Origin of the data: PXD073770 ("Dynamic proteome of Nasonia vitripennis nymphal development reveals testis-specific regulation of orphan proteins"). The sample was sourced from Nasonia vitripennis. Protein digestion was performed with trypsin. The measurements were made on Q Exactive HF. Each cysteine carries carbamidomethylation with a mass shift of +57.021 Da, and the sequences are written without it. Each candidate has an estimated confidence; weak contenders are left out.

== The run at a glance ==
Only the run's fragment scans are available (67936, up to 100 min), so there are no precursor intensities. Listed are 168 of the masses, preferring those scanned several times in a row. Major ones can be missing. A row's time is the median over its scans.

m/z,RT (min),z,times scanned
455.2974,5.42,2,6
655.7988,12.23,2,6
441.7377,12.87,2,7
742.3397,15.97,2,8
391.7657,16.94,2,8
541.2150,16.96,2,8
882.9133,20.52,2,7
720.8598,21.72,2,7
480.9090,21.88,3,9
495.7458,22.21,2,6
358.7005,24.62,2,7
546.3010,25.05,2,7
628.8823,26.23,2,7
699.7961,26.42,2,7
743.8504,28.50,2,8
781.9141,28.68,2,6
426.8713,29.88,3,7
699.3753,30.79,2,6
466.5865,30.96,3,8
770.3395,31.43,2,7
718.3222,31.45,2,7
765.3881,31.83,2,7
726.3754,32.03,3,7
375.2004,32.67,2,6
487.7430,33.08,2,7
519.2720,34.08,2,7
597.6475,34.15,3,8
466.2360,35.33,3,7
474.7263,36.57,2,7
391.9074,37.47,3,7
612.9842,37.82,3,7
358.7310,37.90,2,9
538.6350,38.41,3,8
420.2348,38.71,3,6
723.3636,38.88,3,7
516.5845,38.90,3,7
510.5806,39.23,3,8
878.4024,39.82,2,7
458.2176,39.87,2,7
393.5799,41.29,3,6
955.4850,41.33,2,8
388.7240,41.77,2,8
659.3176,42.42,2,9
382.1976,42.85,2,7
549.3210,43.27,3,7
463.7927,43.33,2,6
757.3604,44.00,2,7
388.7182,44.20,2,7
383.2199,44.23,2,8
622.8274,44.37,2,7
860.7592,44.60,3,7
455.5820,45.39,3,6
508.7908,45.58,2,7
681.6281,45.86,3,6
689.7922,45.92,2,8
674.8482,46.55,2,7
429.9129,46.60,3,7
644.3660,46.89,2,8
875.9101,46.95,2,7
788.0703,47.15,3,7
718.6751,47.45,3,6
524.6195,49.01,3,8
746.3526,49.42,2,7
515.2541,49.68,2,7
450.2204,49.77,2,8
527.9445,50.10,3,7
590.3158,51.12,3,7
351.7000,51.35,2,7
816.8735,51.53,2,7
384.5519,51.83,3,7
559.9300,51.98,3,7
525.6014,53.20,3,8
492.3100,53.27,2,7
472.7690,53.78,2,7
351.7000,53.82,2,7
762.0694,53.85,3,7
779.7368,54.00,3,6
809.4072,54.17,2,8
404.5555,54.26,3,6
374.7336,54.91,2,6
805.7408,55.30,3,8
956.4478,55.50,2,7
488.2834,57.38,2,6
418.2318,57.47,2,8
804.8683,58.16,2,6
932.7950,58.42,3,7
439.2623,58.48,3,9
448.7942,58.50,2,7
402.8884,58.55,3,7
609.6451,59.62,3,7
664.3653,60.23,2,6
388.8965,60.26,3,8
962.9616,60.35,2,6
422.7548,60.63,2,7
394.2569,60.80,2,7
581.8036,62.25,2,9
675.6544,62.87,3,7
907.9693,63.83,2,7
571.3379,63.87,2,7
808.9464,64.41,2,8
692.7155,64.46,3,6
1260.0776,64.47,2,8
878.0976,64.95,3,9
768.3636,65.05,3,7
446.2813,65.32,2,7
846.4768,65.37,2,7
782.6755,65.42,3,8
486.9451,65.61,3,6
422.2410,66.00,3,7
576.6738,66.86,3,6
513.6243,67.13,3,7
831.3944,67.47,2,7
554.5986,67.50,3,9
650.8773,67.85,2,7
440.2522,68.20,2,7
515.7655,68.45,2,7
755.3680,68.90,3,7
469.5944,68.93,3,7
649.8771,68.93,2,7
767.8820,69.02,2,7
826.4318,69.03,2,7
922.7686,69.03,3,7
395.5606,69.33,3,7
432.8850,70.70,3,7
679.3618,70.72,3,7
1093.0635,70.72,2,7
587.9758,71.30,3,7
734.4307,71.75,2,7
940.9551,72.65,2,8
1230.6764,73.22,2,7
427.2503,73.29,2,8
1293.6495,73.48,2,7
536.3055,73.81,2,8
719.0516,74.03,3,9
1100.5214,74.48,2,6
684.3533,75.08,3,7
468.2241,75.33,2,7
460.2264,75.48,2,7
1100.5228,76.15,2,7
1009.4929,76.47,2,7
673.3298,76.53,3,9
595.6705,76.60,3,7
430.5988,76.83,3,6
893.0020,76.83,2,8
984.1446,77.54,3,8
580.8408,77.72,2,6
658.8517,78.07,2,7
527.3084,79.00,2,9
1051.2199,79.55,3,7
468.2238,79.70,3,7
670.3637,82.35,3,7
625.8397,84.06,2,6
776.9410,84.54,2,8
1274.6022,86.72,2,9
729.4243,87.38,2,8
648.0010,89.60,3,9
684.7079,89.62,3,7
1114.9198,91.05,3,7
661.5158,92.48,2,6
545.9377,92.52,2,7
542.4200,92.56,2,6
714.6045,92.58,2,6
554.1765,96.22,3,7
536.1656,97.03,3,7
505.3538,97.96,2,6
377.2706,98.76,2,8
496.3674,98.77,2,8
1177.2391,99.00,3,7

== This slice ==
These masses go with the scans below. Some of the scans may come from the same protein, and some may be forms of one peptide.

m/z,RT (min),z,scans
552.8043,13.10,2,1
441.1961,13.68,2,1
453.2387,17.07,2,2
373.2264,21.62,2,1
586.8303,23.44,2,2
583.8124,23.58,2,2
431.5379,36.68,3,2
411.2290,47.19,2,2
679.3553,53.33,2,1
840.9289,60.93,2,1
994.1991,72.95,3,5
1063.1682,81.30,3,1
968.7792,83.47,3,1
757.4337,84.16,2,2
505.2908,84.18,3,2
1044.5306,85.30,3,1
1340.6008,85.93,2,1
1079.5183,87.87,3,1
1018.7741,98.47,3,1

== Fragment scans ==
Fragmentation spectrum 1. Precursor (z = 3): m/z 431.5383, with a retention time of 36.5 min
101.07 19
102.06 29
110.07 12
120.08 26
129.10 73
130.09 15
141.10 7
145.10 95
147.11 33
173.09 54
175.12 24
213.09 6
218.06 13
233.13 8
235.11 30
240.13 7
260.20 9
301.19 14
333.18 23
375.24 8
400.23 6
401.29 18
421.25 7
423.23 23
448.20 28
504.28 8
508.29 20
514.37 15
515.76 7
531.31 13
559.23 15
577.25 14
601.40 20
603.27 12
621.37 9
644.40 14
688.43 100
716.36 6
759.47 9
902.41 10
What it could be:
1) DFKPDLEDGEK 99%
Assignments: 129.10 [y1-H2O], 147.11 [y1], 235.11 [a2], 102.06 [imm E], 448.20 [y4], 120.08 [imm F], 333.18 [y3], 559.23 [y5-H2O], 130.09 [y1-NH3], 577.25 [y5], 603.27 [b5], 902.41 [y8], 515.76 [y9++], 716.36 [b6]
Further peaks fit a co-eluting peptide: TASSIILR (2+, m/z 430.76): 173.09 [b2], 175.12 [y1], 401.29 [y3], 514.37 [y4], 601.40 [y5], 688.43 [y6], 759.47 [y7]

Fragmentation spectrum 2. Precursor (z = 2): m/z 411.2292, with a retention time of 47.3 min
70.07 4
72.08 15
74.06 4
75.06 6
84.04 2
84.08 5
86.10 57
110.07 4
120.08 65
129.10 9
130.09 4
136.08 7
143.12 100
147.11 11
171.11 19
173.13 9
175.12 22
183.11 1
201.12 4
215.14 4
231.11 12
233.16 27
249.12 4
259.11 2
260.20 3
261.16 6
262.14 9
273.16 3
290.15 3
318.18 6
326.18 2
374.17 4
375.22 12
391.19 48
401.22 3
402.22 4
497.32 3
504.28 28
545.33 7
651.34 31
What it could be:
1) GIFITDR 99%
Assignments: 143.12 [a2], 120.08 [imm F], 86.10 [imm L/I], 391.19 [y3], 651.34 [y5], 504.28 [y4], 233.16 [int IF-CO], 175.12 [y1], 171.11 [b2], 261.16 [int IF], 318.18 [b3], 374.17 [y3-NH3], 402.22 [p-H2O++], 74.06 [imm T], 215.14 [int IT], 290.15 [y2], 326.18 [y5++]

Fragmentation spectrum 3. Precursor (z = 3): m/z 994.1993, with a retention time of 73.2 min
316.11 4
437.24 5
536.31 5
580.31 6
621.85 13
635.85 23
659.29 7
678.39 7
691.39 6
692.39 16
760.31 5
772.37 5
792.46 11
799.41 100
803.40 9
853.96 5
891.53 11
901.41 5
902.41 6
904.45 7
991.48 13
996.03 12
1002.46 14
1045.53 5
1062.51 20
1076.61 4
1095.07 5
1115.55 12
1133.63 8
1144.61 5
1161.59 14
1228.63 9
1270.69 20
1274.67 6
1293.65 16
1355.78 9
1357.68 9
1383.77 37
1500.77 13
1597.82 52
What it could be:
1) LSLEHLVVGQGHLPPEIVASTGENQISR 99%
Assignments: 799.41 [y15++], 1597.82 [y15], 1383.77 [b13], 635.85 [b12++], 1062.51 [y10], 1270.69 [b12], 692.39 [b13++], 1161.59 [y11], 1500.77 [y14], 991.48 [y9], 792.46 [b7], 891.53 [b8], 1355.78 [a13], 803.40 [y7], 1133.63 [b11], 904.45 [y8], 580.31 [b5], 1274.67 [y12], 437.24 [int LPPE], 1144.61 [y22++], 1045.53 [y20++], 536.31 [int PPEIV], 1095.07 [y21++], 853.96 [b16++], 1076.61 [b10]

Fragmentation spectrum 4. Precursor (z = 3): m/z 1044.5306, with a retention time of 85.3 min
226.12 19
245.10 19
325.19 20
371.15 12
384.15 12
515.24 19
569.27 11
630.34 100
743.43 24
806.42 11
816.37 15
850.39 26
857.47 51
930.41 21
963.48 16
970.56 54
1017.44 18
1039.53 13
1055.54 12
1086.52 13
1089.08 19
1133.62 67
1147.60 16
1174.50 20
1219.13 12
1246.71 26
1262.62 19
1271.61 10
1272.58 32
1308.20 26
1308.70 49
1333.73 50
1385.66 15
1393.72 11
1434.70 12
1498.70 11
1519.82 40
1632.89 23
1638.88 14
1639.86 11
What it could be:
1) GDKDVTAENPM[Oxidation]PQVLWSLYLNLPASDIK with an M+1 precursor 90%
Assignments: 630.34 [y6], 1133.62 [y10], 970.56 [y9], 857.47 [y8], 1333.73 [y12], 1519.82 [y13], 1246.71 [y11], 743.43 [y7], 1632.89 [y14], 930.41 [b9], 325.19 [int PQV], 1174.50 [b11], 226.12 [int PQ], 515.24 [b5], 245.10 [int PM[Oxidation]], 816.37 [b8], 371.15 [int PASD], 569.27 [int PM[Oxidation]PQV]

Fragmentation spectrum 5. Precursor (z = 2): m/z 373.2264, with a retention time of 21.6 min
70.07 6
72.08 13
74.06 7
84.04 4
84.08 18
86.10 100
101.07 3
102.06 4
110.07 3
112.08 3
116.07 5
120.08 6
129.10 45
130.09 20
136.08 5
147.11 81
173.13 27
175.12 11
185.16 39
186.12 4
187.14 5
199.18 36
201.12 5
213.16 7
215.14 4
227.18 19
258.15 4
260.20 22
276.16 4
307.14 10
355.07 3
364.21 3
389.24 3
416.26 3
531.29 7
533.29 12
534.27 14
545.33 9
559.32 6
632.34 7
What it could be:
1) TVGVIEK 95%
Assignments: 86.10 [imm L/I], 147.11 [y1], 129.10 [y1-H2O], 185.16 [int VI-CO], 173.13 [a2], 130.09 [y1-NH3], 84.08 [imm K-NH3], 72.08 [imm V], 545.33 [y5], 213.16 [int VI], 74.06 [a1], 201.12 [b2], 258.15 [b3], 84.04 [imm E-H2O], 102.06 [imm E], 276.16 [y2], 389.24 [y3]

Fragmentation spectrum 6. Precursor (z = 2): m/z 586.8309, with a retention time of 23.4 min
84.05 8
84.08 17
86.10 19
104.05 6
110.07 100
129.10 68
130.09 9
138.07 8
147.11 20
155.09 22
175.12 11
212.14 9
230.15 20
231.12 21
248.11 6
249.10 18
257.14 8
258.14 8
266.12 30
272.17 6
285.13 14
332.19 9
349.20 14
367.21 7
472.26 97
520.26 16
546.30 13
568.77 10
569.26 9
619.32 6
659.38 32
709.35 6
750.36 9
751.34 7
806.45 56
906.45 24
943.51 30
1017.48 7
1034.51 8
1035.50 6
What it could be:
1) TKHFLNSLGR 99%
Assignments: 110.07 [imm H], 472.26 [y8++], 806.45 [y7], 659.38 [y6], 943.51 [y8], 230.15 [b2], 86.10 [imm L/I], 84.08 [imm K-NH3], 285.13 [int HF], 349.20 [b3-H2O], 546.30 [y5], 175.12 [y1], 212.14 [b2-H2O], 258.14 [int SLG], 257.14 [int HF-CO], 367.21 [b3]

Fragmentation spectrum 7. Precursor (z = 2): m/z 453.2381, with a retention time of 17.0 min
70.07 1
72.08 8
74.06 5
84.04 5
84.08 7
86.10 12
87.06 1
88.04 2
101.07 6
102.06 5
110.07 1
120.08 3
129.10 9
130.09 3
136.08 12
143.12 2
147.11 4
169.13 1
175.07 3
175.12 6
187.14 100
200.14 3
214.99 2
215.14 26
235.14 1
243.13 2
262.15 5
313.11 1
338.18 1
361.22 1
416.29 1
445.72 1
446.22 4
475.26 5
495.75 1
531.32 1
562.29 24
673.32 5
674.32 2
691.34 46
What it could be:
1) TLESNVSR 99%
Assignments: 187.14 [a2], 691.34 [y6], 215.14 [b2], 562.29 [y5], 86.10 [imm L/I], 72.08 [imm V], 175.12 [y1], 673.32 [y6-H2O], 262.15 [y2], 74.06 [a1], 84.04 [imm E-H2O], 475.26 [y4], 102.06 [imm E], 243.13 [int LE], 674.32 [y6-NH3], 87.06 [imm N], 361.22 [y3]

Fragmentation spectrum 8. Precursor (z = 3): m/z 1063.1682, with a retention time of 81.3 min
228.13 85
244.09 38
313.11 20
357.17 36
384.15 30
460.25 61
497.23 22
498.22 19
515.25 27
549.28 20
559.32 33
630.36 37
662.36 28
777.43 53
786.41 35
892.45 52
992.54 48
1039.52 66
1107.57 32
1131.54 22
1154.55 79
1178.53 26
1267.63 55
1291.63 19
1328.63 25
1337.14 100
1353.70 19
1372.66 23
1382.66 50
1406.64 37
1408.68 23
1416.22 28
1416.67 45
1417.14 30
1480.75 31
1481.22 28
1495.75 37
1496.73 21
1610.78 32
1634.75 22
What it could be:
1) LNESAPSNIHLCSGPDLDLDFDFAVNQAK 99%
Assignments: 1337.14 [y24++], 228.13 [b2], 1154.55 [y10], 1039.52 [y9], 460.25 [y4], 1267.63 [y11], 777.43 [y7], 892.45 [y8], 1382.66 [y12], 244.09 [int NE], 1406.64 [b13-NH3], 630.36 [y6], 1495.75 [y13], 357.17 [b3], 559.32 [y5], 1610.78 [y14], 662.36 [int PSNIHL], 515.25 [b5], 1328.63 [y24-NH3++], 1372.66 [y25++], 1131.54 [y20++], 497.23 [b5-H2O], 549.28 [int PSNIH], 498.22 [b5-NH3]

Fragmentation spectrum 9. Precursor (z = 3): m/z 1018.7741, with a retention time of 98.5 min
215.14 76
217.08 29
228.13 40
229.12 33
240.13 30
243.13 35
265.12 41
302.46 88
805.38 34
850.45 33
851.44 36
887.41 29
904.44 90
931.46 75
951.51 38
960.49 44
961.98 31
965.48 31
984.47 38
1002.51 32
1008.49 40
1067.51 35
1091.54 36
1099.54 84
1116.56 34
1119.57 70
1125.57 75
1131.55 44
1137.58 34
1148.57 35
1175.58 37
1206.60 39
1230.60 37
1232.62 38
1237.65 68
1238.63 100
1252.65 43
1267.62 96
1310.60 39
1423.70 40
What it could be: no confident match

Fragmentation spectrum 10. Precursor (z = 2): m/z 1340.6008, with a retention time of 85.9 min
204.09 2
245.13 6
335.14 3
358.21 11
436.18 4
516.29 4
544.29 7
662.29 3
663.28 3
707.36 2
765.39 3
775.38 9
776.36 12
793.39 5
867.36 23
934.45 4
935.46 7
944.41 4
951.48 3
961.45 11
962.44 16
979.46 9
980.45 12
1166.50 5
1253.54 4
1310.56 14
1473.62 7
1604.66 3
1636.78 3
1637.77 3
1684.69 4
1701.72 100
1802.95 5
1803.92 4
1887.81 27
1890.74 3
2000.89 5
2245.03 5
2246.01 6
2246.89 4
What it could be:
1) YGNTPFLWPMYGSGELPQCFCR 90%
Assignments: 1701.72 [y14], 1887.81 [y15], 867.36 [y6], 962.44 [b8-NH3], 1310.56 [y11], 776.36 [b7-NH3], 980.45 [y7], 358.21 [int PFL], 961.45 [b8-H2O], 775.38 [b7-H2O], 979.46 [b8], 1473.62 [y12], 544.29 [int PFLW], 245.13 [int PF], 2000.89 [y16], 793.39 [b7], 1166.50 [y9], 2245.03 [y18], 1253.54 [y10], 436.18 [b4], 944.41 [y15++], 1684.69 [y14-NH3], 1604.66 [y13], 951.48 [a8], 663.28 [b6-NH3], 662.29 [b6-H2O], 335.14 [b3], 765.39 [a7]

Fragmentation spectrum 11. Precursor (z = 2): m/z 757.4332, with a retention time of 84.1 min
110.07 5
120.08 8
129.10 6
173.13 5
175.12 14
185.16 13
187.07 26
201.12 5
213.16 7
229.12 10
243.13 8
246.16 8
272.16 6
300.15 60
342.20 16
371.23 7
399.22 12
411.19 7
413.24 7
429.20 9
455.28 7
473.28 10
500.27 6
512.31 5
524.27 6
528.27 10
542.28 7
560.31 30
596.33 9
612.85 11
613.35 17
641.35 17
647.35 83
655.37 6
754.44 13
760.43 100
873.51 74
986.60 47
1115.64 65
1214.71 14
What it could be:
1) GELVELLISSNIAR 99%
Assignments: 760.43 [y7], 647.35 [y6], 873.51 [y8], 1115.64 [y10], 300.15 [b3], 986.60 [y9], 560.31 [y5], 187.07 [b2], 641.35 [b6], 613.35 [a6], 342.20 [int ELV], 1214.71 [y11], 175.12 [y1], 185.16 [int LV-CO], 754.44 [b7], 399.22 [b4], 528.27 [b5], 229.12 [int VE], 473.28 [y4], 246.16 [y2], 243.13 [int EL], 371.23 [a4], 213.16 [int LV], 455.28 [int LVEL], 272.16 [a3], 500.27 [a5], 201.12 [int IS], 173.13 [int IS-CO]

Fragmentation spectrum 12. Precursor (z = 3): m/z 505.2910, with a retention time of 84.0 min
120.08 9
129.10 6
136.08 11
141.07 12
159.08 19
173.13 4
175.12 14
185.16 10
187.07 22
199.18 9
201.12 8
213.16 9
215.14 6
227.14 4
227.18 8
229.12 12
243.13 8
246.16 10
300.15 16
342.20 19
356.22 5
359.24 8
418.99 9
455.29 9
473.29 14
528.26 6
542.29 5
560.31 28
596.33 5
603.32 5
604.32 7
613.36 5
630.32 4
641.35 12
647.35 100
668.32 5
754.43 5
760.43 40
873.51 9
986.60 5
Same neutral mass as scan 11, in a different charge state and at about the same time. Recurring here: that scan's y1, y2, y4, y5, y6, y7, y8 and y9.
What it could be:
1) GELVELLISSNIAR 99%
Assignments: 647.35 [y6], 760.43 [y7], 560.31 [y5], 187.07 [b2], 159.08 [a2], 342.20 [int ELV], 300.15 [b3], 175.12 [y1], 473.29 [y4], 641.35 [b6], 229.12 [int VE], 246.16 [y2], 185.16 [int LV-CO], 199.18 [int LL-CO], 213.16 [int LV], 873.51 [y8], 455.29 [int LVEL], 243.13 [int EL], 227.18 [int LL], 359.24 [y3], 201.12 [int IS], 528.26 [b5], 215.14 [int EL-CO], 356.22 [int ELL], 613.36 [a6], 986.60 [y9], 754.43 [b7], 630.32 [y6-NH3], 173.13 [int IS-CO]

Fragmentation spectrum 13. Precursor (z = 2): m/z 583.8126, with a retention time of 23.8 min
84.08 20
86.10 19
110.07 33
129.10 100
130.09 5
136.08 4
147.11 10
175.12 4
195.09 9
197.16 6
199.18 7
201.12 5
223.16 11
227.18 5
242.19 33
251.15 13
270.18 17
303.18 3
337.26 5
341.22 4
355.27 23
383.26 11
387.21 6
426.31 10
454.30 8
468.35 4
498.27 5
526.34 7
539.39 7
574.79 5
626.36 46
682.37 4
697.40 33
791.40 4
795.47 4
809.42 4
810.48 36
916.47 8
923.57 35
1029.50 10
What it could be:
1) HLDGVVVNGEK 60%
Assignments: 129.10 [y1-H2O], 110.07 [imm H], 84.08 [imm K-NH3], 86.10 [imm L/I], 251.15 [b2], 223.16 [a2], 147.11 [y1], 916.47 [y9], 130.09 [y1-NH3]
Further peaks fit a co-eluting peptide: IKIIAPPERK (2+, m/z 582.88): 242.19 [b2], 355.27 [b3], 468.35 [b4], 539.39 [b5], 626.36 [y5], 697.40 [y6], 810.48 [y7], 923.57 [y8]

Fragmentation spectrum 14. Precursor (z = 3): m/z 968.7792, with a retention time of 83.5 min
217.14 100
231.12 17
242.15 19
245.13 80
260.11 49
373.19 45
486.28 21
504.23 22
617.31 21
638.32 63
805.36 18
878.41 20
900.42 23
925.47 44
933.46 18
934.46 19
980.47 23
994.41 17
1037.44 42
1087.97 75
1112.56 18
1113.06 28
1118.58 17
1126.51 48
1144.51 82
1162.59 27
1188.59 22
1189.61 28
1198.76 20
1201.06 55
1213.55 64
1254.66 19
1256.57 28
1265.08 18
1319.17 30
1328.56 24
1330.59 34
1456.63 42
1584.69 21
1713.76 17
What it could be:
1) MLMQLLTSCLEQGADSPEFDGYRDK 99%
Assignments: 217.14 [a2], 1144.51 [y20++], 245.13 [b2], 1087.97 [y19++], 1213.55 [y10], 638.32 [y5], 1201.06 [y21++], 260.11 [int MQ], 1126.51 [y9], 373.19 [int LMQ], 1456.63 [y13], 1037.44 [y18++], 1330.59 [y23++], 1256.57 [y22-NH3++], 1328.56 [y11], 900.42 [y7], 504.23 [b4], 617.31 [b5], 486.28 [int LMQL], 1584.69 [y14], 242.15 [int QL], 1265.08 [y22++], 1713.76 [y15]

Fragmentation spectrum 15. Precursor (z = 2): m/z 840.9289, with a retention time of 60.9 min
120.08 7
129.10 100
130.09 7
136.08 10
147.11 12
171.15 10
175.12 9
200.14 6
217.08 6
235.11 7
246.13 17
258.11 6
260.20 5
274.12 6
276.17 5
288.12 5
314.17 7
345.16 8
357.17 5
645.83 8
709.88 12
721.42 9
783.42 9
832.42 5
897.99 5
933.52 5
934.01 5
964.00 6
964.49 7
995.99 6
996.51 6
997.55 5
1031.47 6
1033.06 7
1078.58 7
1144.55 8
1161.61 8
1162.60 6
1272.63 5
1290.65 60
Compared with scan 1, this peptide measures about 388.25 Da heavier. Shared peaks include that scan's y1. Shifted by that mass, divided by the ion's charge: scan 1's y3 to 721.42 (y6 here), y8 to 1290.65 (y11 here), y9++ to 709.88 (y12++ here).
What it could be:
1) DFKPDLEDGEKFLK 99%
Assignments: 129.10 [y1-H2O], 1290.65 [y11], 147.11 [y1], 709.88 [y12++], 721.42 [y6], 783.42 [y13++], 645.83 [y11++], 1078.58 [y9], 120.08 [imm F], 235.11 [a2], 130.09 [y1-NH3], 832.42 [p-NH3++], 260.20 [y2], 1272.63 [y11-H2O]

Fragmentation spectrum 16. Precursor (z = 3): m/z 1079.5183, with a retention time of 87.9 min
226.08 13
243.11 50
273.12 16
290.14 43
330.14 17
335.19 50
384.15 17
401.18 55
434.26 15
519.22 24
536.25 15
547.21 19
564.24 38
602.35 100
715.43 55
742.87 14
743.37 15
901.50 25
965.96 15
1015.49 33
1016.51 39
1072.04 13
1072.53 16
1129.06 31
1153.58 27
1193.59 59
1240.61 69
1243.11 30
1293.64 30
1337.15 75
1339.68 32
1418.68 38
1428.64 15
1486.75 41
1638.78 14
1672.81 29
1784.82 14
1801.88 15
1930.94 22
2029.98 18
What it could be:
1) ASNQYSTVENIVEEWFVSHDADLPAVSTK 99%
Assignments: 602.35 [y6], 1337.15 [y24++], 1240.61 [y12], 1193.59 [y21++], 401.18 [b4], 715.43 [y7], 243.11 [int NQ], 335.19 [y3], 1486.75 [y14], 1016.51 [y10], 564.24 [b5], 1418.68 [y25++], 1015.49 [y18++], 1339.68 [y13], 1129.06 [y20++], 1243.11 [y22++], 1293.64 [y23++], 1672.81 [y15], 1153.58 [y11], 901.50 [y9], 1930.94 [y17], 547.21 [b5-NH3], 2029.98 [y18], 330.14 [int SNQ], 384.15 [b4-NH3], 273.12 [b3], 1801.88 [y16], 536.25 [a5], 434.26 [y4], 965.96 [y17++], 1784.82 [y16-NH3], 1072.04 [y19++]

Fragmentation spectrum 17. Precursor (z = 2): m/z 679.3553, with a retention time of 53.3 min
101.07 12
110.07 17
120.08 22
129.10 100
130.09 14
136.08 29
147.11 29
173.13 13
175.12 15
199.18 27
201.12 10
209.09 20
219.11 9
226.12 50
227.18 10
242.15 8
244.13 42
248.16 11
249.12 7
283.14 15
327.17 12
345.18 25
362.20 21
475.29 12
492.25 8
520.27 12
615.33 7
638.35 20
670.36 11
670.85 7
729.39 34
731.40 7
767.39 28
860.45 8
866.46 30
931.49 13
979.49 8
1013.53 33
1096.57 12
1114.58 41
What it could be:
1) DKTFVEYLNTK 99%
Assignments: 129.10 [y1-H2O], 226.12 [b2-H2O], 244.13 [b2], 1114.58 [y9], 1013.53 [y8], 866.46 [y7], 136.08 [imm Y], 147.11 [y1], 767.39 [y6], 345.18 [b3], 120.08 [imm F], 362.20 [y3], 638.35 [y5], 130.09 [y1-NH3], 1096.57 [y9-H2O], 327.17 [b3-H2O], 475.29 [y4], 248.16 [y2], 979.49 [b8-NH3], 492.25 [b4], 670.85 [p-NH3++], 249.12 [int TF]

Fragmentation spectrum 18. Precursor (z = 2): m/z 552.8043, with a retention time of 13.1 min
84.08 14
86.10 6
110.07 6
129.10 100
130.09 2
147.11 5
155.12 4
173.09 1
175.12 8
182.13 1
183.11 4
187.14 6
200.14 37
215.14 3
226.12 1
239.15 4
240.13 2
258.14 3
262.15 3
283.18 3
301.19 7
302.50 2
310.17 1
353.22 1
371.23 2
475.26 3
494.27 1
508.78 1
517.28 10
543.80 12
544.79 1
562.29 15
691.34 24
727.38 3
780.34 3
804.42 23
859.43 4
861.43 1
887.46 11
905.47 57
Against scan 7, the neutral mass is about 199.13 Da heavier. Shared peaks include that scan's y1, y2, y4, y5 and y6.
What it could be:
1) AKTLESNVSR 99%
Assignments: 905.47 [y8], 200.14 [b2], 691.34 [y6], 804.42 [y7], 562.29 [y5], 84.08 [imm K-NH3], 543.80 [p-H2O++], 887.46 [y8-H2O], 517.28 [y9++], 175.12 [y1], 301.19 [b3], 187.14 [int TL-CO], 86.10 [imm L/I], 183.11 [b2-NH3], 283.18 [b3-H2O], 215.14 [int TL], 475.26 [y4], 262.15 [y2], 182.13 [b2-H2O]

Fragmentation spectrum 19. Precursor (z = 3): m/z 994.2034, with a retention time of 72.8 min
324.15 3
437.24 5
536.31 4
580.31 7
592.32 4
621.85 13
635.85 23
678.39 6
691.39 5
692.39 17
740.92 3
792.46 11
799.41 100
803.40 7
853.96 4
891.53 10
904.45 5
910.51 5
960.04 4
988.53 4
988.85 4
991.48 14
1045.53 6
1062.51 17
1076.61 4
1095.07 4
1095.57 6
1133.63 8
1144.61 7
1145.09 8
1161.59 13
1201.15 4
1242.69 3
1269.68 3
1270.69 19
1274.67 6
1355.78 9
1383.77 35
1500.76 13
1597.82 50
The same precursor as scan 3 and at about the same time. Shared peaks include scan 3's y11, y12, y14, y15, y15++, y20++, y21++ and y22++.
What it could be:
1) LSLEHLVVGQGHLPPEIVASTGENQISR 99%
Assignments: 799.41 [y15++], 1597.82 [y15], 1383.77 [b13], 635.85 [b12++], 1270.69 [b12], 1062.51 [y10], 692.39 [b13++], 991.48 [y9], 1500.76 [y14], 1161.59 [y11], 792.46 [b7], 891.53 [b8], 1355.78 [a13], 1133.63 [b11], 803.40 [y7], 580.31 [b5], 1144.61 [y22++], 1095.57 [y21++ isotope], 1274.67 [y12], 1045.53 [y20++], 910.51 [b17++], 437.24 [int LPPE], 904.45 [y8], 1076.61 [b10], 1201.15 [y23++], 1095.07 [y21++], 960.04 [b18++], 853.96 [b16++], 536.31 [int PPEIV], 988.53 [p-NH3+++], 1269.68 [y24++], 1242.69 [a12], 324.15 [int PPE], 740.92 [b14++]

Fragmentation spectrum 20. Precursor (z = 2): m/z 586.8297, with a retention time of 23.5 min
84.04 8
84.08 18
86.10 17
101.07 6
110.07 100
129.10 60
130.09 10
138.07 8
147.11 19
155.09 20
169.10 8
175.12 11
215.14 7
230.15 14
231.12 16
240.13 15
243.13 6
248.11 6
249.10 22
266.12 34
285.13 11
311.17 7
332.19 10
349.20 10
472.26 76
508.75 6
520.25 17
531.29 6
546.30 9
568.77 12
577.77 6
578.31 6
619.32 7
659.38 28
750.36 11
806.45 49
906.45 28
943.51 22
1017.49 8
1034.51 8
Same precursor as scan 6 and at about the same time. The peaks in common include that scan's b2, y1, y5, y6, y7, y8 and y8++.
What it could be:
1) TKHFLNSLGR 99%
Assignments: 110.07 [imm H], 472.26 [y8++], 806.45 [y7], 659.38 [y6], 943.51 [y8], 84.08 [imm K-NH3], 86.10 [imm L/I], 230.15 [b2], 175.12 [y1], 349.20 [b3-H2O], 546.30 [y5]

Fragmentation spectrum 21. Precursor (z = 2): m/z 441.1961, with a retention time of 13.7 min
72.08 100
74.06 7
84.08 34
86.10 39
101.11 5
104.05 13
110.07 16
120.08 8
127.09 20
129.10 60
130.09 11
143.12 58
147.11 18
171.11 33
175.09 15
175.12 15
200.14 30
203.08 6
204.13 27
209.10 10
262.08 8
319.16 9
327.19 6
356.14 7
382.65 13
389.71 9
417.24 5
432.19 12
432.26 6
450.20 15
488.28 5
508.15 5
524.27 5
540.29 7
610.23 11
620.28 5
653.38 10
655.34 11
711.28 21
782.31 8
What it could be:
1) VATCMDGK 99%
Assignments: 72.08 [imm V], 129.10 [y1-H2O], 143.12 [a2], 84.08 [imm K-NH3], 171.11 [b2], 204.13 [y2], 711.28 [y6], 147.11 [y1], 450.20 [y4], 104.05 [imm M], 382.65 [y7-H2O++], 432.19 [b4], 130.09 [y1-NH3], 610.23 [y5], 319.16 [y3], 782.31 [y7], 262.08 [int TC], 356.14 [y6++], 74.06 [imm T], 508.15 [int TCMD], 101.11 [imm K]

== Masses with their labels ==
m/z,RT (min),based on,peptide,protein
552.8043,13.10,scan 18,AKTLESNVSR,Rab proteins geranylgeranyltransferase component A (A0A7M7G2A1)
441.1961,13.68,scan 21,VATCMDGK,Rab proteins geranylgeranyltransferase component A (A0A7M7G2A1)
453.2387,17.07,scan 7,TLESNVSR,Rab proteins geranylgeranyltransferase component A (A0A7M7G2A1)
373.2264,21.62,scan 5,TVGVIEK,Rab proteins geranylgeranyltransferase component A (A0A7M7G2A1)
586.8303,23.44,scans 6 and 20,TKHFLNSLGR,Rab proteins geranylgeranyltransferase component A (A0A7M7G2A1)
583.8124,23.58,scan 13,HLDGVVVNGEK (uncertain),"Rab proteins geranylgeranyltransferase component A (A0A7M7G2A1), if the peptide is right"
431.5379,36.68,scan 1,DFKPDLEDGEK,Rab proteins geranylgeranyltransferase component A (A0A7M7G2A1)
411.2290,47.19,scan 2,GIFITDR,Rab proteins geranylgeranyltransferase component A (A0A7M7G2A1)
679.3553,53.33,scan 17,DKTFVEYLNTK,Rab proteins geranylgeranyltransferase component A (A0A7M7G2A1)
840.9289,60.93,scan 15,DFKPDLEDGEKFLK,Rab proteins geranylgeranyltransferase component A (A0A7M7G2A1)
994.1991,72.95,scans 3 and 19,LSLEHLVVGQGHLPPEIVASTGENQISR,Rab proteins geranylgeranyltransferase component A (A0A7M7G2A1)
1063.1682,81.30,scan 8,LNESAPSNIHLCSGPDLDLDFDFAVNQAK,Rab proteins geranylgeranyltransferase component A (A0A7M7G2A1)
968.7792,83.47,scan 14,MLMQLLTSCLEQGADSPEFDGYRDK,Rab proteins geranylgeranyltransferase component A (A0A7M7G2A1)
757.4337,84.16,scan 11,GELVELLISSNIAR,Rab proteins geranylgeranyltransferase component A (A0A7M7G2A1)
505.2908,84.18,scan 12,GELVELLISSNIAR,Rab proteins geranylgeranyltransferase component A (A0A7M7G2A1)
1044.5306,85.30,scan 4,GDKDVTAENPM[Oxidation]PQVLWSLYLNLPASDIK with an M+1 precursor,Rab proteins geranylgeranyltransferase component A (A0A7M7G2A1)
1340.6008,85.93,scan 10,YGNTPFLWPMYGSGELPQCFCR,Rab proteins geranylgeranyltransferase component A (A0A7M7G2A1)
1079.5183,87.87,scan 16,ASNQYSTVENIVEEWFVSHDADLPAVSTK,Rab proteins geranylgeranyltransferase component A (A0A7M7G2A1)
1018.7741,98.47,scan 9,unknown,-

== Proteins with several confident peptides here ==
- Scans 1, 2, 3, 4, 5, 6, 7, 8, 10, 11, 12, 14, 15, 16, 17, 18, 19, 20 and 21: 16 peptides of Rab proteins geranylgeranyltransferase component A (100116455, A0A7M7G2A1). These scans cover residues 71-113, 169-182, 192-199, 215-221, 223-256, 286-317, 352-386, 454-463 and 486-542 of its 597 residues. Scan 13 may belong here too.